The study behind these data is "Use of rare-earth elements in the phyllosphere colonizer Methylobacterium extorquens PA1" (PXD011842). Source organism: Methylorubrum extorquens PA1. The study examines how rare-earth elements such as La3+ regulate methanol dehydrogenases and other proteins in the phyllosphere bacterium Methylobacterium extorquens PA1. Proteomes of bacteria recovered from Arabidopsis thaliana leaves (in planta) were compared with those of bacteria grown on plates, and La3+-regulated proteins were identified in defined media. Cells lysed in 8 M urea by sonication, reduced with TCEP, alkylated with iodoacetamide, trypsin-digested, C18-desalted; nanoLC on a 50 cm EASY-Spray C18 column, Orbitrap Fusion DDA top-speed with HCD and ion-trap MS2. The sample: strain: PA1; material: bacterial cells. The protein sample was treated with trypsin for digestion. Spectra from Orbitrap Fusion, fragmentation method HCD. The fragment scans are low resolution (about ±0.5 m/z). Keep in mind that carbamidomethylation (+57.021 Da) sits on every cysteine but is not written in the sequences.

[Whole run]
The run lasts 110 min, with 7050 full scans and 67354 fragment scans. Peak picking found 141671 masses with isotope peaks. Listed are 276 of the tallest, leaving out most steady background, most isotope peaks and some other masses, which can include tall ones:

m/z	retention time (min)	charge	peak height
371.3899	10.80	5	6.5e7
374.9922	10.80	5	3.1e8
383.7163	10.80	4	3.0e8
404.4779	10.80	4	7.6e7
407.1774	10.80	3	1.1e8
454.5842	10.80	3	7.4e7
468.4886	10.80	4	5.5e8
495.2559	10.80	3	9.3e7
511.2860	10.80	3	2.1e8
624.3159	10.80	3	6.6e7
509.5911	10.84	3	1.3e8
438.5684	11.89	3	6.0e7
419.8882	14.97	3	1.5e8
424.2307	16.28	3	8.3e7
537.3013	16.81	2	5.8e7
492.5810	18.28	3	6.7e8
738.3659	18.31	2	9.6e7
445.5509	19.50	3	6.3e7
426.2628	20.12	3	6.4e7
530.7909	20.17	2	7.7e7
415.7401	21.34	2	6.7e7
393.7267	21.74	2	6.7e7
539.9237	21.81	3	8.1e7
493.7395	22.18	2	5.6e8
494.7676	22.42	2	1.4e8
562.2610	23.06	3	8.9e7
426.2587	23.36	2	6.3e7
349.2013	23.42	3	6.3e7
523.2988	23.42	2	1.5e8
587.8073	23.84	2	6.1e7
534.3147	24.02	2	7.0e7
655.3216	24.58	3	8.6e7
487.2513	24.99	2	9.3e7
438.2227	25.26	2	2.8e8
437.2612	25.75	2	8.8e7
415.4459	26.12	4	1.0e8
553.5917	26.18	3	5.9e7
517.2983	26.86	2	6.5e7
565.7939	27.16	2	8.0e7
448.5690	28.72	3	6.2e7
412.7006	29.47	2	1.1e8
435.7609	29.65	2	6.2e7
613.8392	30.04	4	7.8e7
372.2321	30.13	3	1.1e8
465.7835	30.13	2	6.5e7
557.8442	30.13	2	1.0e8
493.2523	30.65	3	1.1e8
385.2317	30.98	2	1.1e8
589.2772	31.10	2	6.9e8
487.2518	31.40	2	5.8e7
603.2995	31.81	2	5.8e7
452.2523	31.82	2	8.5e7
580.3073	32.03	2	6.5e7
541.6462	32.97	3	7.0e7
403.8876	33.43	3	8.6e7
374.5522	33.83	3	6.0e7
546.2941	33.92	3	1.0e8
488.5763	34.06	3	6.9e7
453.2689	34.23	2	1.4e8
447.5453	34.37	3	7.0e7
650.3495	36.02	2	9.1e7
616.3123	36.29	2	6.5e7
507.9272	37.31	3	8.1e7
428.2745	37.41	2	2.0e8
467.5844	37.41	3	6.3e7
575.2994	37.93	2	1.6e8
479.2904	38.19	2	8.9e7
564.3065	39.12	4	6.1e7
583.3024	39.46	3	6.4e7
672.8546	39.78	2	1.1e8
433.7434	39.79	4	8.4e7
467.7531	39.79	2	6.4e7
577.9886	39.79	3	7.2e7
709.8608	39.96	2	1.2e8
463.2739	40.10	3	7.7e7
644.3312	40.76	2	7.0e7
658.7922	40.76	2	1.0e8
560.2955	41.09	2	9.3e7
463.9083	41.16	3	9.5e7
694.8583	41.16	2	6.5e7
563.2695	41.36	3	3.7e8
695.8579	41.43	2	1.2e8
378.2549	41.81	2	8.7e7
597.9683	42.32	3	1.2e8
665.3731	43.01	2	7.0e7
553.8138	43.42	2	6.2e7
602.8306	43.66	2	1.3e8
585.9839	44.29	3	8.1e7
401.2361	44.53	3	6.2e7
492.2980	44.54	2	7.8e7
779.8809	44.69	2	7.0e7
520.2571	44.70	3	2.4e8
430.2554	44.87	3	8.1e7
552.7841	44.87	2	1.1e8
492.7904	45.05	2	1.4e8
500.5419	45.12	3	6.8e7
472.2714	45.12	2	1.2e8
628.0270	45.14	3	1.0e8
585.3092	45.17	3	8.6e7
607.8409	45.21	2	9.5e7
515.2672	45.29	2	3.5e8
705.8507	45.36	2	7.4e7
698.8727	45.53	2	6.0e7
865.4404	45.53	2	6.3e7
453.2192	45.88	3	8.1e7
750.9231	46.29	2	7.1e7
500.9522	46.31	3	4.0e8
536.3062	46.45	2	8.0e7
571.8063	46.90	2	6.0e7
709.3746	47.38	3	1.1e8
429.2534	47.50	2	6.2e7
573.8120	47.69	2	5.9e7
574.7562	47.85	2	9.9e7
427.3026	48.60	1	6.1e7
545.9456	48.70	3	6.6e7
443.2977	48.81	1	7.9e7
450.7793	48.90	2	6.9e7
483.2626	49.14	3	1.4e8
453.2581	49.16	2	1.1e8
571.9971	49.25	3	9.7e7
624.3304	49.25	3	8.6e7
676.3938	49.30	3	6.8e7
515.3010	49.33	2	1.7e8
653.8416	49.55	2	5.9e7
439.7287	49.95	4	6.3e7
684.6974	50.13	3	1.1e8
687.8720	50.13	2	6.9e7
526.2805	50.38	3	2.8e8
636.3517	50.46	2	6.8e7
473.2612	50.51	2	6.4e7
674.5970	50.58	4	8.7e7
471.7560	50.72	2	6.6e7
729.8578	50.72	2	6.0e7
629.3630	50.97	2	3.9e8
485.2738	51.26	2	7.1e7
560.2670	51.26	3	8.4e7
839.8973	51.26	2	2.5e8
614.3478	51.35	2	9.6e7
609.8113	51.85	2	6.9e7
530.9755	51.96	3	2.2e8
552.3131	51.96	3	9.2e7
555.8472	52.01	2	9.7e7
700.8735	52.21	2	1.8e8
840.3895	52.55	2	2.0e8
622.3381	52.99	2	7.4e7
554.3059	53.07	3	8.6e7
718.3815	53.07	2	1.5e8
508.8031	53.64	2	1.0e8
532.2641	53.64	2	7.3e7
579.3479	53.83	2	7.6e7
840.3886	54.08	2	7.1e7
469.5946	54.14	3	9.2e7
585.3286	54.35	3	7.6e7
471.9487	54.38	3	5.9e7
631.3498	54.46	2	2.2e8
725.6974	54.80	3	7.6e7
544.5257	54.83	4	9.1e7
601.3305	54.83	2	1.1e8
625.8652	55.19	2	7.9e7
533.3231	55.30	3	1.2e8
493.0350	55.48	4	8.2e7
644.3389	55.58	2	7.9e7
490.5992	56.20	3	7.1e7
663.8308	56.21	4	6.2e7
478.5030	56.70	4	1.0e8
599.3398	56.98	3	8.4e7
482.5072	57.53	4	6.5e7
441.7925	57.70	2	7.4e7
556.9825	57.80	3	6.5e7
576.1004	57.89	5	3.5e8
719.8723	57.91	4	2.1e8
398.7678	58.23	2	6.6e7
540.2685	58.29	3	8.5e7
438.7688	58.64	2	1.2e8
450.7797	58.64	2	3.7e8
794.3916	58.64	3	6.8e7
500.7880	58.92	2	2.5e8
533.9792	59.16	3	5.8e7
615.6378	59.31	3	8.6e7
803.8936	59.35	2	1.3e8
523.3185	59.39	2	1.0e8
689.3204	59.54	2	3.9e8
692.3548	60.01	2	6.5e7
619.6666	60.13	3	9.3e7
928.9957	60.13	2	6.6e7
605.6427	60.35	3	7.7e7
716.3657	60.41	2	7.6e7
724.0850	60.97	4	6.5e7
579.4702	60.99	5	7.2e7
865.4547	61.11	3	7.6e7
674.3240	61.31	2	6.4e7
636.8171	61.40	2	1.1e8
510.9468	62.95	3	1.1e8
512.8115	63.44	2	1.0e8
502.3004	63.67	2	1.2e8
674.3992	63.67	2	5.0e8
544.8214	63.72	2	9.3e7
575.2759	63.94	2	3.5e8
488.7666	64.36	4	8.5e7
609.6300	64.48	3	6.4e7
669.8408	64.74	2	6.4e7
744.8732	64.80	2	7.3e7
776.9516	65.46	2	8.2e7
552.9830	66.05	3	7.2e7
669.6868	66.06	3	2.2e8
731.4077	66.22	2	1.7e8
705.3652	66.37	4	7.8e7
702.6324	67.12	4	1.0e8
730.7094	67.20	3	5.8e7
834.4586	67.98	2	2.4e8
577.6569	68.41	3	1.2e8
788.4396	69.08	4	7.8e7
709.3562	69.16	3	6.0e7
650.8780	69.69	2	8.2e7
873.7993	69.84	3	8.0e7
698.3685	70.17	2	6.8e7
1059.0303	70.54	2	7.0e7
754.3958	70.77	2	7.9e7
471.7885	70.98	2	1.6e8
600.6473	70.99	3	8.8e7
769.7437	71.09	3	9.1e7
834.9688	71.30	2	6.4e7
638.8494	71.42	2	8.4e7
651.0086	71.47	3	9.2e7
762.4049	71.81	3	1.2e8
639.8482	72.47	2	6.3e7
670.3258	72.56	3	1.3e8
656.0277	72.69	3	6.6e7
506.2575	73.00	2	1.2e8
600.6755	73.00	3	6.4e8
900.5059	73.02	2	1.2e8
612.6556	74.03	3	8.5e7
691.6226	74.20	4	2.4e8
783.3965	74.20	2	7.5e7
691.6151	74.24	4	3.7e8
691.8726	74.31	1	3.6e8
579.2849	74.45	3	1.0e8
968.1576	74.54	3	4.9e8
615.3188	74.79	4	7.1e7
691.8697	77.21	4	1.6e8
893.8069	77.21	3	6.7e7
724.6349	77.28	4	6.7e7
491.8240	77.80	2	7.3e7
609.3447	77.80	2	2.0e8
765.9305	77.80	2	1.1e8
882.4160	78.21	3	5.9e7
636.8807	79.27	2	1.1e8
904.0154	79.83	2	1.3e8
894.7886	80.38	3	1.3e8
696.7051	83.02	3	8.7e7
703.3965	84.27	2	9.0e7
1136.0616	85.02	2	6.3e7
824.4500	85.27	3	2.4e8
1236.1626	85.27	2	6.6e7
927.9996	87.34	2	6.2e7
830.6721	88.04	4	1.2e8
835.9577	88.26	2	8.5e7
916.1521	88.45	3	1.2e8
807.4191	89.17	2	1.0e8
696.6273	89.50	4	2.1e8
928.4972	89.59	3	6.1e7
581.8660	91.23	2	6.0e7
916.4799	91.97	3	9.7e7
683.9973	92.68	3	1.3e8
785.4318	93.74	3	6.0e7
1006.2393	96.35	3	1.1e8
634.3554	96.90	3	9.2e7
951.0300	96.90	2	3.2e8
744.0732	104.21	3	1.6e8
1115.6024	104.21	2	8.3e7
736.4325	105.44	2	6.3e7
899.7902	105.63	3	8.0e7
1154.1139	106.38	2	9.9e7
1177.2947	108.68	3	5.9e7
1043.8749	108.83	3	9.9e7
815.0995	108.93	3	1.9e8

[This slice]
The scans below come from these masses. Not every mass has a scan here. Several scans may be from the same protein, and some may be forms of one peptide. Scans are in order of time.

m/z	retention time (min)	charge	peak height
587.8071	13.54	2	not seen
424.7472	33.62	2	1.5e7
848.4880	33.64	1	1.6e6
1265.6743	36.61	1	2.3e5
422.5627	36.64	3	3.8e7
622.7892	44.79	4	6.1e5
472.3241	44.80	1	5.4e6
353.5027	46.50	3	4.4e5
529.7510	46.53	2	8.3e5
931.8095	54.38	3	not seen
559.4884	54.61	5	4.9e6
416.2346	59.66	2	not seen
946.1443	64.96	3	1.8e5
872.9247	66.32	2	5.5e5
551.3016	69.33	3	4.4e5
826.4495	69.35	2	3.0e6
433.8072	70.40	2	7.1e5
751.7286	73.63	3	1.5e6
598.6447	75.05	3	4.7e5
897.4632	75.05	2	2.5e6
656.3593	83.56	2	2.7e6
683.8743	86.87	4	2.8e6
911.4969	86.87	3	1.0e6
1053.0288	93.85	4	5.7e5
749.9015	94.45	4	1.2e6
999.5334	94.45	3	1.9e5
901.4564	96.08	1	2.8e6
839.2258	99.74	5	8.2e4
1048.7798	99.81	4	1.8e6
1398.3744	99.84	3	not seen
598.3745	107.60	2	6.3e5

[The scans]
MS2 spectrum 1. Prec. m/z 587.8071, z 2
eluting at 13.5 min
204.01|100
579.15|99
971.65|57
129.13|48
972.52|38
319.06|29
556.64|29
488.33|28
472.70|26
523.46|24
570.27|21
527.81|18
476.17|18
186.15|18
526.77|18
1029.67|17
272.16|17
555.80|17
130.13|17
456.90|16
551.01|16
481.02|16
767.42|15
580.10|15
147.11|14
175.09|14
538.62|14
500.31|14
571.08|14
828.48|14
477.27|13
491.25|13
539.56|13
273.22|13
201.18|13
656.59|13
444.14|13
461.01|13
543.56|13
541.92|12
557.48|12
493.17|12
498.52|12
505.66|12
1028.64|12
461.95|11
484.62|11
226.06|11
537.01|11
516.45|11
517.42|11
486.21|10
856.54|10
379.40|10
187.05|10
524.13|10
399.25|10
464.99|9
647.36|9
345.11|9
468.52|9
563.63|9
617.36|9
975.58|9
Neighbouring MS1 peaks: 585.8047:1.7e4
Annotation: y2 (204.01), parent-H2O(2+) (579.15), b9 (971.65), y1-H2O (129.13), b9 iso1 (972.52), y3 (319.06), y10(2+) (523.46), b7-H2O (767.42), y1 (147.11), y5 (491.25), b8 (856.54), b3 (399.25), y7 (647.36)
Suggested sequence: ELREGVTADGK
Confidence: 0.99
Protein: ATPase (BK022_25865, A0A1S1NZU5, Methylorubrum extorquens)

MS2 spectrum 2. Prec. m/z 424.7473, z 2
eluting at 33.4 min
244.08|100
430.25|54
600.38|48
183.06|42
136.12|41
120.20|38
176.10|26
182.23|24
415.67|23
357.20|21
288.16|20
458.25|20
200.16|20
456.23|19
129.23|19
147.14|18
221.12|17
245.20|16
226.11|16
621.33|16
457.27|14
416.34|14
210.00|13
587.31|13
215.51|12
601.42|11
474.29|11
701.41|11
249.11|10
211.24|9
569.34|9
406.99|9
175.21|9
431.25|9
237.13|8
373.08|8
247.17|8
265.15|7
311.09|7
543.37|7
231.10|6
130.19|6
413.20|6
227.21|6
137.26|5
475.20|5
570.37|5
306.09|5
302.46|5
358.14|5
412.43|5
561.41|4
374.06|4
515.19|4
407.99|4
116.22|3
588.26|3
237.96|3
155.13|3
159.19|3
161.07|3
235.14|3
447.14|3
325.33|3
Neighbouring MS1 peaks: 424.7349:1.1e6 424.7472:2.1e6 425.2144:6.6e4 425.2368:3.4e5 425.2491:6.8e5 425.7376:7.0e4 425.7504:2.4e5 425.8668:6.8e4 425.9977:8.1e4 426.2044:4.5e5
Annotation: y2 (244.08), imm(Y) (136.12), parent-H2O(2+) (415.67), y3 (357.20), y4 (458.25), a2 (200.16), y1 (147.14), y2-H2O (226.11), y5 (621.33), b2-H2O (210.00), b5-H2O (587.31), b3-H2O (373.08), y3 iso1 (358.14)
Suggested sequence: QVYTLPK
Confidence: 0.99
Protein: Adenosylhomocysteinase (ahcY, A9VYP7, Methylorubrum extorquens)

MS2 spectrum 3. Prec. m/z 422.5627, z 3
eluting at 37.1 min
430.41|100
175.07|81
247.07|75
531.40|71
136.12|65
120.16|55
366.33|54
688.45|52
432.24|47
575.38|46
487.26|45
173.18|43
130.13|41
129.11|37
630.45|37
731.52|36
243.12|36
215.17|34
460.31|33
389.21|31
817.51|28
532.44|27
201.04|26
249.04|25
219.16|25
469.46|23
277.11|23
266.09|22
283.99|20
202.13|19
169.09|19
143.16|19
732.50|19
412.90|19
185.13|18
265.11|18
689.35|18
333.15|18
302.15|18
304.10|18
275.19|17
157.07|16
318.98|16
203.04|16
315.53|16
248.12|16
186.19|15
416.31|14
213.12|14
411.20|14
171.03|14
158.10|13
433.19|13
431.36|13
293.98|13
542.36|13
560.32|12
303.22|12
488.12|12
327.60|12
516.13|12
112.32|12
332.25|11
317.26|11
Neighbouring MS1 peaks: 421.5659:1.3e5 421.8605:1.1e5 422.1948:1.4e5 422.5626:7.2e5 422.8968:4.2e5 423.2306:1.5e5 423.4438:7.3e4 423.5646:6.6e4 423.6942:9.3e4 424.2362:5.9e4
Annotation: y1 (175.07), y4 (531.40), imm(Y) (136.12), y6(2+) (366.33), y3 (432.24), y8(2+) (487.26), y5 (630.45), y6 (731.52), y4 iso1 (532.44), y6 iso1 (732.50), a2 (265.11), y2 (304.10), b2-H2O (275.19), b5(2+) (318.98), y3 iso1 (433.19)
Suggested sequence: EYLETVVKER
Confidence: 0.99
Protein: ATPase (BK022_25865, A0A1S1NZU5, Methylorubrum extorquens)

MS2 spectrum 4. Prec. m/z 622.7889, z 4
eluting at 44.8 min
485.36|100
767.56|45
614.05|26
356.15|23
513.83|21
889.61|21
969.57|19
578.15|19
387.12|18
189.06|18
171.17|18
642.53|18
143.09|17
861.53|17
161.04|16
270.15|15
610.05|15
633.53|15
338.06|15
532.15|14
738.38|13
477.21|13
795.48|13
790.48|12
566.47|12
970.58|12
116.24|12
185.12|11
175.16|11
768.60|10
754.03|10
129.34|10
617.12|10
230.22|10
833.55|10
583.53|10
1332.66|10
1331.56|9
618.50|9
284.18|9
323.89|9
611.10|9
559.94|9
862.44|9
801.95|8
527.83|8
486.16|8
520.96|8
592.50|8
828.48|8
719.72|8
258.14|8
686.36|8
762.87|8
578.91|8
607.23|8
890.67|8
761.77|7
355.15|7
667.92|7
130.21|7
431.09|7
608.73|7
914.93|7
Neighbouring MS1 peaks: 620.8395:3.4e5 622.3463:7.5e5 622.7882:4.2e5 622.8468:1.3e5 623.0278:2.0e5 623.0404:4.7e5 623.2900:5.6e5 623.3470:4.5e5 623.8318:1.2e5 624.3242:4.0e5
Annotation: y9(2+) (485.36), y21(3+) (767.56), y9 (969.57), y11(2+) (578.15), y3 (387.12), b2 (189.06), a2 (161.04), y9 iso1 (970.58), y1 (175.16), parent-H2O(4+) (618.50), b16-H2O(2+) (828.48), y6 (686.36), b5-NH3 (431.09)
Suggested sequence: STSGDDVTRDWLGEPGENGKPDR
Confidence: 0.99
Protein: ATPase (KEC54_01145, A0AAX3WG06, Methylorubrum extorquens)

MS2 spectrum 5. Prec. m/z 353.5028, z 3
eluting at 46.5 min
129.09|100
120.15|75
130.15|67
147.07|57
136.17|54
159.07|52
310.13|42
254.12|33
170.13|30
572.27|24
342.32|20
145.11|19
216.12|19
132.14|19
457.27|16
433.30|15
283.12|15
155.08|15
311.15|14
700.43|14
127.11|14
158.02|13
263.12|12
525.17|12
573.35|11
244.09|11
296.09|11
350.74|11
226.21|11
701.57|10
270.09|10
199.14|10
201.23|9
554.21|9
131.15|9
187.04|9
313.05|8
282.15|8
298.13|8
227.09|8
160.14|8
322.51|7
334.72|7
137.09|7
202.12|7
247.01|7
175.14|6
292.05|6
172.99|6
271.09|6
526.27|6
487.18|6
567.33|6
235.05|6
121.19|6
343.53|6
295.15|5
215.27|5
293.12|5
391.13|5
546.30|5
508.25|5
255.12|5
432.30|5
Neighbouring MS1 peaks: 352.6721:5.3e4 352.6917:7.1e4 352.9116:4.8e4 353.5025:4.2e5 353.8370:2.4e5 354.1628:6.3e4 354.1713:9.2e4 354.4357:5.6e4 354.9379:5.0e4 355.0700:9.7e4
Annotation: y1-H2O (129.09), imm(F) (120.15), y1 (147.07), imm(Y) (136.17), imm(W) (159.07), y2 (310.13), y4 (572.27), a2 (145.11), y3 (457.27), b2-H2O (155.08), y5 (700.43), y4 iso1 (573.35), b4(2+) (244.09), y5(2+) (350.74), b2 (172.99), b4 (487.18)
Suggested sequence: DGWKDFYK
Confidence: 0.95
Protein: ATPase (BK022_25865, A0A1S1NZU5, Methylorubrum extorquens)

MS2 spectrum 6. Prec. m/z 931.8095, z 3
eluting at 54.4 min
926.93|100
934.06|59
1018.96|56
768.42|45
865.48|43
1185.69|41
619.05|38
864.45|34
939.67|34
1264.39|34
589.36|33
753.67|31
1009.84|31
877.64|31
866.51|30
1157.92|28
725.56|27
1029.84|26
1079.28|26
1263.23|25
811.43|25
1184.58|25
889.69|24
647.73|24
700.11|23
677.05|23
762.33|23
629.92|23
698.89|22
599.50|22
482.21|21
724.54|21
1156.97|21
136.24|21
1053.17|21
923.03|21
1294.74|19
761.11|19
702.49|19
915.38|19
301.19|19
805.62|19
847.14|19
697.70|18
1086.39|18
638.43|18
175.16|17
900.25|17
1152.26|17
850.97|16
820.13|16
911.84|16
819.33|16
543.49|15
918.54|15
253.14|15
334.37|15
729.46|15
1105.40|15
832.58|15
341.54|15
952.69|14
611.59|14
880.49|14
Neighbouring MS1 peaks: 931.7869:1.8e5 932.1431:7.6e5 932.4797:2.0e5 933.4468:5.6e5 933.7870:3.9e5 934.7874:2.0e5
Annotation: y9(2+) (619.05), y6 (864.45), y16(2+) (939.67), y15(3+) (589.36), b11 (1184.58), y12(2+) (762.33), b4 (482.21), y20(2+) (1156.97), b8 (915.38), y13(2+) (805.62), y4 (638.43), b10(2+) (543.49), b2-NH3 (253.14)
Suggested sequence: LRPDQAAYIGVSQTGPFKPEHYRY
Confidence: 0.90
Protein: Adenosylhomocysteinase (ahcY, A9VYP7, Methylorubrum extorquens)

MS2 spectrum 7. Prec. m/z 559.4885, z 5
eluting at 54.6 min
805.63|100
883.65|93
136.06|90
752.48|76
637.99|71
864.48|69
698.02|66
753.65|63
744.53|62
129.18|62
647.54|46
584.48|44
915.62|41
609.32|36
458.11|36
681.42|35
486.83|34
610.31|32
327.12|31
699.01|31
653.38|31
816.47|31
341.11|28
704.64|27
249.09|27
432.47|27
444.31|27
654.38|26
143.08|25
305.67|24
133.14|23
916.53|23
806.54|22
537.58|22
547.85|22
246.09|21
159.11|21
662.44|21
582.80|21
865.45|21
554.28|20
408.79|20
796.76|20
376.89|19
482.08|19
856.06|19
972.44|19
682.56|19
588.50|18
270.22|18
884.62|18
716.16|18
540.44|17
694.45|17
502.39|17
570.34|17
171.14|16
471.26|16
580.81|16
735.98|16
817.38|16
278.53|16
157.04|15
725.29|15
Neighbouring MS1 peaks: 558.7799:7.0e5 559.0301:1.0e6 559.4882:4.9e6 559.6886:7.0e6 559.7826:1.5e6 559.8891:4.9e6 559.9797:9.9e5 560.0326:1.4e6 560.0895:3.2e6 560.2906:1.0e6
Same neutral mass as scan 6, at another charge and at about the same time. The peaks in common include that scan's b8, y6 and y13(2+).
Annotation: y13(2+) (805.63), y15(2+) (883.65), imm(Y) (136.06), b7 (752.48), y6 (864.48), y11(2+) (698.02), y10(2+) (647.54), b8 (915.62), b6 (681.42), b5(2+) (305.67), b8 iso1 (916.53), y13(3+) (537.58), y6 iso1 (865.45), b7(2+) (376.89), b6 iso1 (682.56), b2 (270.22), y8(2+) or y14(3+) (570.34)
Suggested sequence: LRPDQAAYIGVSQTGPFKPEHYRY
Confidence: 0.99
Protein: Adenosylhomocysteinase (ahcY, A9VYP7, Methylorubrum extorquens)

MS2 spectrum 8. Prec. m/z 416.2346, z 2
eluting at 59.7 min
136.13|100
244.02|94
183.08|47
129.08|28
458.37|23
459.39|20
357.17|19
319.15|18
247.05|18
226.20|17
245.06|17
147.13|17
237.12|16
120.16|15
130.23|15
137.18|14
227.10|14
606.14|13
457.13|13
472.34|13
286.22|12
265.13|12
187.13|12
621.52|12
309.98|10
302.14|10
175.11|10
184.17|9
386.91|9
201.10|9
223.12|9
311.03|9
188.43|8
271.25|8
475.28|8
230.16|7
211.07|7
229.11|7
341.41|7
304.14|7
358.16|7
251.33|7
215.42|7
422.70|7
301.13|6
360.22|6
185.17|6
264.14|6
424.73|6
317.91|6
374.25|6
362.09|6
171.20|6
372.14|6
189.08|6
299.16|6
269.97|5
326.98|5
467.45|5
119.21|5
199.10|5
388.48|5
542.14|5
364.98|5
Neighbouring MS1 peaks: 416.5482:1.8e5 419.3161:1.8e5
Compared with scan 2, the neutral mass is about 17.03 Da lighter. Recurring here: scan 2's y1, y2, y4 and y5.
Annotation: imm(Y) (136.13), y2 (244.02), a2 (183.08), y1-H2O (129.08), y4 (458.37), y3 or b3-NH3 (357.17), y2-H2O (226.20), y1 (147.13), b4-H2O (457.13), y5 (621.52), b4 (475.28), b2 (211.07), b3 (374.25)
Suggested sequence: [-17.0265]-QVYTLPK
Confidence: 0.98
Protein: Adenosylhomocysteinase (ahcY, A9VYP7, Methylorubrum extorquens)

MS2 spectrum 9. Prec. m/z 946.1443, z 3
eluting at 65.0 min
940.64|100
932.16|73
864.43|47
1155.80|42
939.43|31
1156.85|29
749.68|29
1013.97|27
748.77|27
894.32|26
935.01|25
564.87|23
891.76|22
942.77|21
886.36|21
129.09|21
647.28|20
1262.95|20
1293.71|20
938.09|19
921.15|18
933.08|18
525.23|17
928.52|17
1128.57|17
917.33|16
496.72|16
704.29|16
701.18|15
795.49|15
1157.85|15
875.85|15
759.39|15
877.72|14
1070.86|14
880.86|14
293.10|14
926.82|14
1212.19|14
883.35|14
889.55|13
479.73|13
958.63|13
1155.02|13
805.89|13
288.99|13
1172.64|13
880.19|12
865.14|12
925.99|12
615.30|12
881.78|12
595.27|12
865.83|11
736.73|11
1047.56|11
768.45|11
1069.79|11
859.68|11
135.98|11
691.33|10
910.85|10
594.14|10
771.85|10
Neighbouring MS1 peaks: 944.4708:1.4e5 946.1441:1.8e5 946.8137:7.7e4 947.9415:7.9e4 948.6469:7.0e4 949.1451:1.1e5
Annotation: y6 (864.43), y23(3+) (894.32), a1 (129.09), y22(2+) (1262.95), y10 (1293.71), b4 (525.23), b10 (1128.57), y7(2+) (496.72), b7 (795.49), y15(2+) (883.35), b8(2+) (479.73), b8 (958.63), y13(2+) (805.89), imm(Y) (135.98)
Suggested sequence: [+43.0058]-LRPDQAAYIGVSQTGPFKPEHYRY
Confidence: 0.25
Protein: Adenosylhomocysteinase (ahcY, A9VYP7, Methylorubrum extorquens), if the peptide is right

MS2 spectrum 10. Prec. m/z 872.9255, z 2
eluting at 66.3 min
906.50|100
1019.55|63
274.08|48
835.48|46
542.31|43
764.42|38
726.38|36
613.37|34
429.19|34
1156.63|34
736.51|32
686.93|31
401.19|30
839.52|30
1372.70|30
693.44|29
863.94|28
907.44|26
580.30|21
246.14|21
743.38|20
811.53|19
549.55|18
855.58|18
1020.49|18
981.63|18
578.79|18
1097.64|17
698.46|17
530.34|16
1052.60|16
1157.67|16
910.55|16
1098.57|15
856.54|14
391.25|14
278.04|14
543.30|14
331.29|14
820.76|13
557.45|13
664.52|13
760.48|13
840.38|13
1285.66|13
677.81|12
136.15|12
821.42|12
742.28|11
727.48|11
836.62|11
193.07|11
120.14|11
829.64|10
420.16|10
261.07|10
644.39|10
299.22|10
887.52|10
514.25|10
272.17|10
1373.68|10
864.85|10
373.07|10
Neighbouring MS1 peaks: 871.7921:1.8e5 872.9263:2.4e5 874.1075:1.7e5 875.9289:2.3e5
Annotation: y9 (906.50), y10 (1019.55), b2 (274.08), y8 (835.48), y7 (764.42), b6 (726.38), y11 (1156.63), y14(2+) (736.51), y13(2+) (686.93), b7 (839.52), y13 (1372.70), y6 (693.44), parent-H2O(2+) (863.94), y9 iso1 (907.44), y5 (580.30), a2 (246.14), a7 (811.53), y10 iso1 (1020.49), b9 (981.63), y11(2+) (578.79), a6 (698.46), b10 (1052.60), y11 iso1 (1157.67), b8 (910.55), b7 iso1 (840.38), y12 (1285.66), b7-H2O (821.42), b6 iso1 (727.48), y8 iso1 (836.62), y15(2+) (829.64), y4 (420.16), y13 iso1 (1373.68)
Suggested sequence: SWVSEHLAAAICGTSR
Confidence: 0.99
Protein: ATPase (BK022_25865, A0A1S1NZU5, Methylorubrum extorquens)

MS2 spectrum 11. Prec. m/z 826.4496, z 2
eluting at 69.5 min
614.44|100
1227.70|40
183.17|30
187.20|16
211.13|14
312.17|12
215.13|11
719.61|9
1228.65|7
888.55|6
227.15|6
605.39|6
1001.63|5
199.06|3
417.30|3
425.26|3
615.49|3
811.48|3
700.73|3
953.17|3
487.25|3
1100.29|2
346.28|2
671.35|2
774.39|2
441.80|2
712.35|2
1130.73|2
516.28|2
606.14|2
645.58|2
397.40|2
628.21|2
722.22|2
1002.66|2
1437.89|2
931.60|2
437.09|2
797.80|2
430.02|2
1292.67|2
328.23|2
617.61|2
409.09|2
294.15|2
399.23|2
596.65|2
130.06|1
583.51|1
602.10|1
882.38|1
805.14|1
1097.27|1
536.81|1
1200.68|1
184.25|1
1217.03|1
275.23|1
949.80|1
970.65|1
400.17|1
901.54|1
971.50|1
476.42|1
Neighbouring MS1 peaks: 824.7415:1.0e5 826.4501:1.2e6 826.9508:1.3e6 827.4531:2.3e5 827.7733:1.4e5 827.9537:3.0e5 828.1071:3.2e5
Annotation: y11(2+) (614.44), y11 (1227.70), a2 (187.20), b3 (312.17), b2 (215.13), y13(2+) (719.61), y11 iso1 (1228.65), y8 (888.55), y11-H2O(2+) (605.39), y9 (1001.63), y4 (417.30), b4 (425.26), y3 (346.28), y7 (774.39), y10 (1130.73), y5 (516.28), y6 (645.58), y9 iso1 (1002.66)
Suggested sequence: TLPIPELNEEVAAQK
Confidence: 0.99
Protein: ATPase (BK022_25865, A0A1S1NZU5, Methylorubrum extorquens)

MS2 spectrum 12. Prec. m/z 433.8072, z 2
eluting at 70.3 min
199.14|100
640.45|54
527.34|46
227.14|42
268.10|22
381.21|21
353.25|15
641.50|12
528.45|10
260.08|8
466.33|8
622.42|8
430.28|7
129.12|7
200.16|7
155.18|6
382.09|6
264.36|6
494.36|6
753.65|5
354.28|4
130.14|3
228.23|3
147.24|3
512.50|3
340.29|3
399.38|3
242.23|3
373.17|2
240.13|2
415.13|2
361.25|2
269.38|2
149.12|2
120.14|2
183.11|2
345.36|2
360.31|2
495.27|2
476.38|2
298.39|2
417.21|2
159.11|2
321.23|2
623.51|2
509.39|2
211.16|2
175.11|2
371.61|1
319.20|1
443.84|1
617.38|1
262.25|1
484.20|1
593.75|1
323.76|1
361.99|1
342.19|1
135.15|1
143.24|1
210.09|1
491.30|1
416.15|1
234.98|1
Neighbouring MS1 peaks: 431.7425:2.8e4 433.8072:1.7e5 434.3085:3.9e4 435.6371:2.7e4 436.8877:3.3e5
Annotation: a2 (199.14), y6 (640.45), y5 (527.34), b2 (227.14), y6 iso1 (641.50), y5 iso1 (528.45), y2 (260.08), a5 (466.33), y6-H2O (622.42), y4 (430.28), y1-H2O (129.12), y5(2+) (264.36), b5 (494.36), y7 (753.65), y1 (147.24), b3 (340.29), y2-H2O (242.23), y3 (373.17), b5 iso1 (495.27)
Suggested sequence: LILPGLIK
Confidence: 0.99
Protein: Alpha/beta hydrolase (KEC54_00270, A0AAX3WH99, Methylorubrum extorquens)

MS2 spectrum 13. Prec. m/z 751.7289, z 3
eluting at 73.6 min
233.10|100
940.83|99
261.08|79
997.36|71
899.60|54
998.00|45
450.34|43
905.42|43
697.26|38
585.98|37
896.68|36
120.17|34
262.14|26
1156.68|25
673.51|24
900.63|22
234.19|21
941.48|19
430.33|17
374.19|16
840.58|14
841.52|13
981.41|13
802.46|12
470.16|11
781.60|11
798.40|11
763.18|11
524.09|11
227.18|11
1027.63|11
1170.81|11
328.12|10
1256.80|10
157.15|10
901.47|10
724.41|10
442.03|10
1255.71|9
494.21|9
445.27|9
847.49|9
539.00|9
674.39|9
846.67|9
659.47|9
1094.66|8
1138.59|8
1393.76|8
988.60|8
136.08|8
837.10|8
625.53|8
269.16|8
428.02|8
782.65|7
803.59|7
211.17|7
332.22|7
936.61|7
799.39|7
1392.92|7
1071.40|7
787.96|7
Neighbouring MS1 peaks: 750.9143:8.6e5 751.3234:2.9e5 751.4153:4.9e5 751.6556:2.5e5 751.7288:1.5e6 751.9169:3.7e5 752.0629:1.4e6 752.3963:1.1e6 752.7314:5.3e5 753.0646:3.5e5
Annotation: a2 (233.10), y18(2+) (940.83), b2 (261.08), y19(2+) (997.36), y9 (899.60), y9(2+) (450.34), y17(2+) (905.42), y13(2+) (697.26), imm(F) (120.17), y11 (1156.68), y7 (673.51), y9 iso1 (900.63), y4 (430.33), b3 (374.19), y16(2+) (840.58), y8 (802.46), y10 (1027.63), y1-H2O (157.15), y12 (1255.71), b4 (445.27), y7 iso1 (674.39), y11-H2O (1138.59), y8 iso1 (803.59), y13 (1392.92)
Suggested sequence: LFLAEGVMHVEQPEGSVAALR
Confidence: 0.99
Protein: ATPase (KEC54_01145, A0AAX3WG06, Methylorubrum extorquens)

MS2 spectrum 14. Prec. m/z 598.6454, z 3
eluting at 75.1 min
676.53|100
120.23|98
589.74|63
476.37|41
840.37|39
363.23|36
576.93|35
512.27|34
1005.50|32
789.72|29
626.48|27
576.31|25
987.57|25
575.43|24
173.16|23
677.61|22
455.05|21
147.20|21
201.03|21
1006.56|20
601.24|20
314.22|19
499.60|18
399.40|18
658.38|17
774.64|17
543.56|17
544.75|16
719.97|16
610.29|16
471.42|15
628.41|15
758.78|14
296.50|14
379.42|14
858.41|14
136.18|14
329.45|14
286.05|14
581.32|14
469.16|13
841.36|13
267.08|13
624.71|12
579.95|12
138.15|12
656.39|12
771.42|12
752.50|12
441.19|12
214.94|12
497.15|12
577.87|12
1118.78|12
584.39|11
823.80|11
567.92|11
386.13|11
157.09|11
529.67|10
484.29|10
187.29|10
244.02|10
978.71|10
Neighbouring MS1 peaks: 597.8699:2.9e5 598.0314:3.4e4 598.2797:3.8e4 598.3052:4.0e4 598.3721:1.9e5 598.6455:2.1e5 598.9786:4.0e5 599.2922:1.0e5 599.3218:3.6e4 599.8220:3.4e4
Annotation: y6 (676.53), imm(F) (120.23), y4 (476.37), y3 (363.23), y9(2+) (512.27), b9 (1005.50), b9-H2O (987.57), y5 (575.43), y6 iso1 (677.61), y1 (147.20), b9 iso1 (1006.56), b11(2+) (610.29), a6 (628.41), b8 (858.41), y8(2+) (469.16), b6 (656.39), b7 (771.42)
Suggested sequence: IPSETQDSFITVLSEK
Confidence: 0.99
Protein: ATPase (BK022_25865, A0A1S1NZU5, Methylorubrum extorquens)

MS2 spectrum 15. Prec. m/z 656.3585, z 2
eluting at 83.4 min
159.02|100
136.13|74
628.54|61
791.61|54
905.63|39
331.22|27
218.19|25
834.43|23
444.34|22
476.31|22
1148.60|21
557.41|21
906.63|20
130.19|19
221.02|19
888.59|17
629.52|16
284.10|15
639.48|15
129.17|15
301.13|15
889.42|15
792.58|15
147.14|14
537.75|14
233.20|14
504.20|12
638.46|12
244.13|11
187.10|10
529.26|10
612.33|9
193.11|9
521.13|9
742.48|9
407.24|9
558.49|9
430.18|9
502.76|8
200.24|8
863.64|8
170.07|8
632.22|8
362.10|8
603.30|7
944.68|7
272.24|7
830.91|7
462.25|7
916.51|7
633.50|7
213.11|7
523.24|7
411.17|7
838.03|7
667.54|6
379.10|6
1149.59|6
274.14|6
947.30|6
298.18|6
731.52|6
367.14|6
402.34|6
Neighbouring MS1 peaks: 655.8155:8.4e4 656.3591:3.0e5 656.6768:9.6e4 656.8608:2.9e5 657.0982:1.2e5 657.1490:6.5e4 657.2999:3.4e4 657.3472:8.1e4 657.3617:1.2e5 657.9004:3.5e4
Annotation: imm(W) (159.02), y6 (628.54), y7 (791.61), y8 (905.63), y3 (331.22), y2 (218.19), y4 (444.34), y10 or b10-NH3 (1148.60), y5 (557.41), y8 iso1 (906.63), y1-NH3 (130.19), b2 (221.02), y8-NH3 (888.59), y6 iso1 (629.52), y1-H2O (129.17), y7 iso1 (792.58), y1 (147.14), b4-NH3 (504.20), a2 (193.11), b4 (521.13), b3 (407.24), y5 iso1 (558.49), y2-H2O (200.24), a3 (379.10)
Suggested sequence: YGWNYALLLAK
Confidence: 0.99
Protein: ATPase (BK022_25865, A0A1S1NZU5, Methylorubrum extorquens)

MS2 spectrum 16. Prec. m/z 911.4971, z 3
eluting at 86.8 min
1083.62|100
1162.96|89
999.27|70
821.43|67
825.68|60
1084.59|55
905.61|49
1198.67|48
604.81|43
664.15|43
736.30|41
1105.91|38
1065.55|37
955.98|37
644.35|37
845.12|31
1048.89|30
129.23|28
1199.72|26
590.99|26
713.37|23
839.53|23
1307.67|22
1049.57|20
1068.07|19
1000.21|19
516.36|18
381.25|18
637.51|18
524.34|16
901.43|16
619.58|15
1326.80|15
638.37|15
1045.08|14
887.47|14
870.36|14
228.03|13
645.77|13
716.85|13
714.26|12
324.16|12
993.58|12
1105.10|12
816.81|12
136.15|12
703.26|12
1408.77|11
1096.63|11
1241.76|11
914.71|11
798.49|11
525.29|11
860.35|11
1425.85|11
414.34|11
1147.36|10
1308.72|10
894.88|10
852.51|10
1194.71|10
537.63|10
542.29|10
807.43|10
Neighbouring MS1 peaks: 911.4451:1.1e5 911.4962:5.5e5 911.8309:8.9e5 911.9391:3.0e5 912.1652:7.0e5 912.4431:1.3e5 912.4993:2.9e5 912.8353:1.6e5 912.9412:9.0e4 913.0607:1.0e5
Annotation: y9 (1083.62), y22(2+) (1162.96), y19(2+) (999.27), y23(3+) (821.43), b17(2+) (825.68), y9 iso1 (1084.59), parent-H2O(3+) (905.61), y10 (1198.67), b13(2+) (604.81), y11(2+) (664.15), b7 (736.30), y9-H2O (1065.55), y18(2+) (955.98), y5 (644.35), y24(3+) (845.12), y20(2+) (1048.89), y10 iso1 (1199.72), y12(2+) (713.37), b14 (1307.67), a4 (381.25), y18(3+) or b6 (637.51), b5 (524.34), y11 (1326.80), b21(2+) (1045.08), y7 (887.47), y16(2+) or y7-NH3 (870.36), b10 (993.58), y21(2+) (1105.10), y12-NH3 (1408.77), b19-H2O(2+) (914.71), y14(2+) (798.49), y12 (1425.85), y9(2+) (542.29)
Suggested sequence: LSAHDLVSGISGAVVKDPVQDAIVWR
Confidence: 0.99
Protein: ATPase (BK022_25865, A0A1S1NZU5, Methylorubrum extorquens)

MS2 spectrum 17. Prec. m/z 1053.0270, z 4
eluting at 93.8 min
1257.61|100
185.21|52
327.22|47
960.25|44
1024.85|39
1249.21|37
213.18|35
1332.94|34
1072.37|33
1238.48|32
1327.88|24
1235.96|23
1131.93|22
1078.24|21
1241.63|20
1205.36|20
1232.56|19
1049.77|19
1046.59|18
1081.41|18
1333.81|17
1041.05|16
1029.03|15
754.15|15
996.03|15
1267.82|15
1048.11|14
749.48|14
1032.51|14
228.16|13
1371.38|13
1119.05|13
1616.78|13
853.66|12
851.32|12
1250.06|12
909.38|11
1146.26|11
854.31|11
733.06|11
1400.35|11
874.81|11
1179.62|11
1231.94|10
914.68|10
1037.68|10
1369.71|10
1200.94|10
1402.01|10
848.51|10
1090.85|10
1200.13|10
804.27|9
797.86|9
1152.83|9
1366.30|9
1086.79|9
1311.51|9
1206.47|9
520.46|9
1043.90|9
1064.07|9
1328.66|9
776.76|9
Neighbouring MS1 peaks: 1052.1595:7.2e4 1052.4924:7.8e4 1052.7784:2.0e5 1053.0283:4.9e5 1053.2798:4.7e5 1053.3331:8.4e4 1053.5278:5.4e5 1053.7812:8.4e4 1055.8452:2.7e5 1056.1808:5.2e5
Annotation: y34(3+) (1257.61), a2 (185.21), b3 (327.22), b20(2+) or y17(2+) (1024.85), y21(2+) (1249.21), b2 (213.18), y36(3+) (1332.94), b21-H2O(2+) or y28-H2O(3+) (1072.37), y33(3+) (1238.48), y19(2+) (1131.93), a11 (1046.59), b21(2+) or y18(2+) (1081.41), y12(2+) (754.15), y6 (749.48), y28(2+) or y13-H2O (1616.78), y14(2+) (853.66), y24(2+) (1402.01), y20(3+) (804.27), y37(3+) (1366.30)
Suggested sequence: LVNLGNATGHPSFVM[+15.9949]SASFTNQTLAQIELWTN[+0.9840]PGKYER
Confidence: 0.55
Other possibilities: LVNLGNATGHPSFVM[+15.9949]SASFTN[+0.9840]QTLAQIELWTNPGKYER 0.10; LVNLGNATGHPSFVM[+15.9949]SASFTNQTLAQ[+0.9840]IELWTNPGKYER 0.10; LVNLGNATGHPSFVM[+15.9949]SASFTNQ[+0.9840]TLAQIELWTNPGKYER 0.05
Protein: Adenosylhomocysteinase (ahcY, A9VYP7, Methylorubrum extorquens)

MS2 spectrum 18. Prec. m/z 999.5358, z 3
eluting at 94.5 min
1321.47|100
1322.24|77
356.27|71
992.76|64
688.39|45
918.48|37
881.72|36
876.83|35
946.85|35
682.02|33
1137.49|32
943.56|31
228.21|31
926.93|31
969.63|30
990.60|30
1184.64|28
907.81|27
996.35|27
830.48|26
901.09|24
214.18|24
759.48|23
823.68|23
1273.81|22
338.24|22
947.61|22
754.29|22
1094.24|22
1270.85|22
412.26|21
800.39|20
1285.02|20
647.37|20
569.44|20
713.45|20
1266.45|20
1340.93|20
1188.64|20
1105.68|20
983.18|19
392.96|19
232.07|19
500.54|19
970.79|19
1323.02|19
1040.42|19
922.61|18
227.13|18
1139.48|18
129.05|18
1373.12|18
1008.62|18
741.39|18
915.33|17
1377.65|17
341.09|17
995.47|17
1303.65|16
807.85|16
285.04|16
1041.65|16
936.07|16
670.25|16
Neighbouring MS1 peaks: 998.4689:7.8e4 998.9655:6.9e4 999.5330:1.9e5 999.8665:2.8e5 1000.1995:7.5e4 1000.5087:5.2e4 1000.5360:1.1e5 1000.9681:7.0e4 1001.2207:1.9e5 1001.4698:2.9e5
Annotation: y28(2+) (1321.47), b3 (356.27), y6 (688.39), y9 (943.56), b2 (228.21), y21-H2O(2+) (990.60), y12 (1184.64), y8 (830.48), y2-H2O (214.18), y7 (759.48), b3-H2O (338.24), b13 (1270.85), a6 (569.44), b21-H2O(2+) (983.18), y2 (232.07), b10(2+) (500.54), b29(3+) (922.61), b4(2+) (227.13), y7-H2O (741.39), y17(2+) (807.85)
Suggested sequence: VKQPSGTLSTAEAISVVGSGLALAAHFGDGR
Confidence: 0.90
Protein: ATPase (BK022_25865, A0A1S1NZU5, Methylorubrum extorquens)

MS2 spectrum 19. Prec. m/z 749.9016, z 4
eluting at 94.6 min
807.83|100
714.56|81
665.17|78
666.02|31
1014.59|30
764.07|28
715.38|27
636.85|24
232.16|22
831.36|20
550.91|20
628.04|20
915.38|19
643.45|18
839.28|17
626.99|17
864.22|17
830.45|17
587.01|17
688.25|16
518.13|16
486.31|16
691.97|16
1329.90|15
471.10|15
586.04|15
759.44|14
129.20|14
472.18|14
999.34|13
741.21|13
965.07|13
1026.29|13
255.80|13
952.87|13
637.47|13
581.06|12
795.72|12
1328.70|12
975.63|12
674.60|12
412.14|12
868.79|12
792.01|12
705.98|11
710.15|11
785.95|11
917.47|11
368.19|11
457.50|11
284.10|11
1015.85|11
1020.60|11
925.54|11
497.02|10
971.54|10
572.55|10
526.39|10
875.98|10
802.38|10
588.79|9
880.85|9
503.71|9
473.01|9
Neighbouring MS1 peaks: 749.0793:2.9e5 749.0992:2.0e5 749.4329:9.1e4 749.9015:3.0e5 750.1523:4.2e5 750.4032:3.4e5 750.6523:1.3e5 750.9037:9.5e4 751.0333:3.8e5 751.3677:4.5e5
The same neutral mass as scan 18, in a different charge state and at about the same time. The peaks in common include scan 18's y2, y6, y7, y8 and y17(2+).
Annotation: y17(2+) (807.83), y15(2+) (714.56), y14(2+) (665.17), y10 (1014.59), y16(2+) (764.07), y2 (232.16), y18(2+) (864.22), y8 (830.45), y6 (688.25), y7 (759.44), y14 (1328.70), y9-H2O (925.54), a10 (971.54)
Suggested sequence: VKQPSGTLSTAEAISVVGSGLALAAHFGDGR
Confidence: 0.99
Protein: ATPase (BK022_25865, A0A1S1NZU5, Methylorubrum extorquens)

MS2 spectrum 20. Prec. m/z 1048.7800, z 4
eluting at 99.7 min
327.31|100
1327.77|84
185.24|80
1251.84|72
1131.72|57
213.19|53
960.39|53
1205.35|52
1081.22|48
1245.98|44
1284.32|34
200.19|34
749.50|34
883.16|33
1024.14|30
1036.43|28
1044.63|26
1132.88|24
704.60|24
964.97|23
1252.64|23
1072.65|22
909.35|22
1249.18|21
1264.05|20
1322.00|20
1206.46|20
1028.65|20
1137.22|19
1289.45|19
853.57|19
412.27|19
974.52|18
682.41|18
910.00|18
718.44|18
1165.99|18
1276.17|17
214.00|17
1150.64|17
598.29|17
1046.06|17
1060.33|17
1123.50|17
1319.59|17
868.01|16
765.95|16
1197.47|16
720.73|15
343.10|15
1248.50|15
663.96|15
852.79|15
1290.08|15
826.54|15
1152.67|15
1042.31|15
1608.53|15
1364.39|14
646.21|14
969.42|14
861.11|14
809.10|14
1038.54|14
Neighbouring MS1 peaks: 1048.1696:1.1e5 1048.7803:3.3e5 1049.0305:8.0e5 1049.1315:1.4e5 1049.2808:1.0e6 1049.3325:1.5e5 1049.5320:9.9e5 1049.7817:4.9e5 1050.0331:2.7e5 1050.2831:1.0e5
Annotation: b3 (327.31), y23(2+) (1327.77), a2 (185.24), y34(3+) (1251.84), y19(2+) (1131.72), b2 (213.19), y16(2+) (960.39), y20(2+) (1205.35), y18(2+) (1081.22), y22(2+) (1284.32), y6 (749.50), y17(2+) (1024.14), parent-H2O(4+) (1044.63), b14(2+) (704.60), y35(3+) (1289.45), b7 (682.41), y9 (1150.64), y28(2+) (1608.53)
Suggested sequence: LVNLGNATGHPSFVMSASFTNQTLAQIELWTNPGKYER
Confidence: 0.99
Protein: Adenosylhomocysteinase (ahcY, A9VYP7, Methylorubrum extorquens)

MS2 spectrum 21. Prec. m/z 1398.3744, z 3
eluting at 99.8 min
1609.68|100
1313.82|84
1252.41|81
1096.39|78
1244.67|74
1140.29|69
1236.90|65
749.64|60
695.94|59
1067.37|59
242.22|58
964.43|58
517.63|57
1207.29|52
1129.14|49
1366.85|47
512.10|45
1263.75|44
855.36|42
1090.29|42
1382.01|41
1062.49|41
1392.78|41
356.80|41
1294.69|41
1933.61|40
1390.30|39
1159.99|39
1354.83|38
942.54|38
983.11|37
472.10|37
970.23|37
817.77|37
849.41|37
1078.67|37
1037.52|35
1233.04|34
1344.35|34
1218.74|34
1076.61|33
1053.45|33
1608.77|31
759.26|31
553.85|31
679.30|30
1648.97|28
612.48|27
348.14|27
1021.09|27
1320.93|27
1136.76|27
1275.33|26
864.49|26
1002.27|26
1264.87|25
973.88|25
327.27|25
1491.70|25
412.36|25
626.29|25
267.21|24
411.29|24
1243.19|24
Annotation: b24(2+) (1244.67), y6 (749.64), y8 (964.43), y10 (1263.75), y11 (1392.78), y35(2+) (1933.61), y13(2+) (817.77), y33(3+) (1233.04), b26(2+) (1344.35), y28(2+) (1608.77), y22-H2O(2+) (1275.33), y10 iso1 (1264.87), b3 (327.27), a4 (412.36)
Suggested sequence: LVNLGNATGHPSFVMSASFTNQTLAQIELWTNPGKYER with an M+1 precursor
Confidence: 0.45
Other possibilities: LVNLGN[+0.9840]ATGHPSFVMSASFTNQTLAQIELWTNPGKYER 0.05
Protein: Adenosylhomocysteinase (ahcY, A9VYP7, Methylorubrum extorquens), if the peptide is right

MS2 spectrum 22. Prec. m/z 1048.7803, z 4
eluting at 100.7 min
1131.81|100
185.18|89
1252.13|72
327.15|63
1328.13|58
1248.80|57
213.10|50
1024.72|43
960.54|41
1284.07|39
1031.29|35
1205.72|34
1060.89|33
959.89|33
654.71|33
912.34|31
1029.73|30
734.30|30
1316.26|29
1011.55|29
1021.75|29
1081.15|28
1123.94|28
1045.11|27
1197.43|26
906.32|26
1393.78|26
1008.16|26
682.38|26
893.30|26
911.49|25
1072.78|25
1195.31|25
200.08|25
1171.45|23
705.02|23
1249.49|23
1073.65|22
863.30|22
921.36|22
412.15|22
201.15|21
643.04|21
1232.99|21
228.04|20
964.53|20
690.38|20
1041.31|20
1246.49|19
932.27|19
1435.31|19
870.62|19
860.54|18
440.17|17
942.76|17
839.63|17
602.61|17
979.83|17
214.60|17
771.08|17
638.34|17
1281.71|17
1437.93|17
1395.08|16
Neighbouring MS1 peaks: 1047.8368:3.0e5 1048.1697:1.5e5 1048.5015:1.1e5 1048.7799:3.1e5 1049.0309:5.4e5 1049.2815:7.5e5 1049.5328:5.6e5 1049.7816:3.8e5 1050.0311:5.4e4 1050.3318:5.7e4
Same precursor as scan 20. The peaks in common include scan 20's b2, b3, b7, y18(2+), y19(2+), y22(2+) and y23(2+).
Annotation: y19(2+) (1131.81), a2 (185.18), b3 (327.15), y23(2+) (1328.13), y21(2+) (1248.80), b2 (213.10), y22(2+) (1284.07), b13(2+) (654.71), y26(3+) (1011.55), y18(2+) (1081.15), b7 (682.38), y7 (863.30), y33(3+) (1232.99), y8 (964.53), b4 (440.17)
Suggested sequence: LVNLGNATGHPSFVMSASFTNQTLAQIELWTNPGKYER
Confidence: 0.90
Protein: Adenosylhomocysteinase (ahcY, A9VYP7, Methylorubrum extorquens)

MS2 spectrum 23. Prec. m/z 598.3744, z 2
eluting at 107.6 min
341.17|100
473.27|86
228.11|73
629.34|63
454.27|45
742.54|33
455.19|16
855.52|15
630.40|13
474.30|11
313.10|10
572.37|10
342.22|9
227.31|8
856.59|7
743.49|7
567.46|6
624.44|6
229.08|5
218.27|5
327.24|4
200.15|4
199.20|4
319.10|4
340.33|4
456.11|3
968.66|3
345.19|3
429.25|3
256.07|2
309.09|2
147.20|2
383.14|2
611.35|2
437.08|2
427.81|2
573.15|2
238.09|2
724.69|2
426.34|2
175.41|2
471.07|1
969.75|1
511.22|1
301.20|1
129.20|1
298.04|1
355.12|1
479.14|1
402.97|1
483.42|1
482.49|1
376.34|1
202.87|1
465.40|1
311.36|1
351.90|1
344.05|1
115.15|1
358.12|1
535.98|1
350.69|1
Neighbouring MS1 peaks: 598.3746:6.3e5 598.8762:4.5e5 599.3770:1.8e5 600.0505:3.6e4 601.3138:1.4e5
Annotation: b3 (341.17), y5 (473.27), b2 (228.11), y7 (629.34), b4 (454.27), y8 (742.54), b4 iso1 (455.19), y9 (855.52), y7 iso1 (630.40), y5 iso1 (474.30), a3 (313.10), y6 (572.37), y9 iso1 (856.59), y8 iso1 (743.49), b5 (567.46), b6 (624.44), y2 (218.27), y3 (319.10), y10 (968.66), y1 (147.20), y10 iso1 (969.75)
Suggested sequence: [+43.0058]-ALLLLGVPGTAK
Confidence: 0.90
Protein: ATPase (BK022_25865, A0A1S1NZU5, Methylorubrum extorquens)

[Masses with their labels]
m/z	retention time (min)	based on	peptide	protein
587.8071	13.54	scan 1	ELREGVTADGK	ATPase (A0A1S1NZU5)
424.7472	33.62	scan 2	QVYTLPK	ahcY
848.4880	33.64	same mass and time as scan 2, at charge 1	QVYTLPK	ahcY
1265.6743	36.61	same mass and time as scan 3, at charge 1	EYLETVVKER	ATPase (A0A1S1NZU5)
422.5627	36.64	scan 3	EYLETVVKER	ATPase (A0A1S1NZU5)
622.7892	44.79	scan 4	STSGDDVTRDWLGEPGENGKPDR	ATPase (A0AAX3WG06)
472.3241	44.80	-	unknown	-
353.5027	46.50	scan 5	DGWKDFYK	ATPase (A0A1S1NZU5)
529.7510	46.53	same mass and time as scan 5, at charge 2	DGWKDFYK	ATPase (A0A1S1NZU5)
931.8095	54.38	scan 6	LRPDQAAYIGVSQTGPFKPEHYRY	ahcY
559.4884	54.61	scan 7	LRPDQAAYIGVSQTGPFKPEHYRY	ahcY
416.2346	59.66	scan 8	[-17.0265]-QVYTLPK	ahcY
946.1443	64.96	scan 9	[+43.0058]-LRPDQAAYIGVSQTGPFKPEHYRY (only a guess)	ahcY, if the peptide is right
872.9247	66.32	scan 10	SWVSEHLAAAICGTSR	ATPase (A0A1S1NZU5)
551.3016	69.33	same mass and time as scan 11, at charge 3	TLPIPELNEEVAAQK	ATPase (A0A1S1NZU5)
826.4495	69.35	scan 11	TLPIPELNEEVAAQK	ATPase (A0A1S1NZU5)
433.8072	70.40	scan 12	LILPGLIK	Alpha/beta hydrolase (A0AAX3WH99)
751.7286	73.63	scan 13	LFLAEGVMHVEQPEGSVAALR	ATPase (A0AAX3WG06)
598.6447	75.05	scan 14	IPSETQDSFITVLSEK	ATPase (A0A1S1NZU5)
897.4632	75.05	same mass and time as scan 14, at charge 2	IPSETQDSFITVLSEK	ATPase (A0A1S1NZU5)
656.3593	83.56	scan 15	YGWNYALLLAK	ATPase (A0A1S1NZU5)
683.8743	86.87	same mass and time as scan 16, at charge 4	LSAHDLVSGISGAVVKDPVQDAIVWR	ATPase (A0A1S1NZU5)
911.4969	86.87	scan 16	LSAHDLVSGISGAVVKDPVQDAIVWR	ATPase (A0A1S1NZU5)
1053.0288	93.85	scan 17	LVNLGNATGHPSFVM[+15.9949]SASFTNQTLAQIELWTN[+0.9840]PGKYER (site uncertain)	ahcY
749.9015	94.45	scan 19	VKQPSGTLSTAEAISVVGSGLALAAHFGDGR	ATPase (A0A1S1NZU5)
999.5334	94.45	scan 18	VKQPSGTLSTAEAISVVGSGLALAAHFGDGR	ATPase (A0A1S1NZU5)
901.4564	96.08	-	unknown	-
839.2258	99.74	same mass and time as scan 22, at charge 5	LVNLGNATGHPSFVMSASFTNQTLAQIELWTNPGKYER	ahcY
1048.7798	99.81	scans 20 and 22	LVNLGNATGHPSFVMSASFTNQTLAQIELWTNPGKYER	ahcY
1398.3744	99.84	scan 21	LVNLGNATGHPSFVMSASFTNQTLAQIELWTNPGKYER with an M+1 precursor (only a guess)	ahcY, if the peptide is right
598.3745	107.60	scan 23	[+43.0058]-ALLLLGVPGTAK	ATPase (A0A1S1NZU5)

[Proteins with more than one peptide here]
- Scans 1, 3, 5, 10, 11, 14, 15, 16, 18, 19 and 23: 10 peptides of ATPase (BK022_25865, A0A1S1NZU5, Methylorubrum extorquens). These scans cover residues 84-111, 127-137, 167-197, 273-283 and 286-360 of its 366 residues.
- Scans 2, 6, 7, 8, 17, 20 and 22: 3 peptides of Adenosylhomocysteinase (ahcY, A9VYP7, Methylorubrum extorquens). These scans cover residues 380-424 and 445-468 of its 468 residues. Scans 9 and 21 may belong here too.
- Scans 4 and 13: 2 peptides of ATPase (KEC54_01145, A0AAX3WG06, Methylorubrum extorquens). These scans cover residues 2-24 and 163-183 of its 267 residues.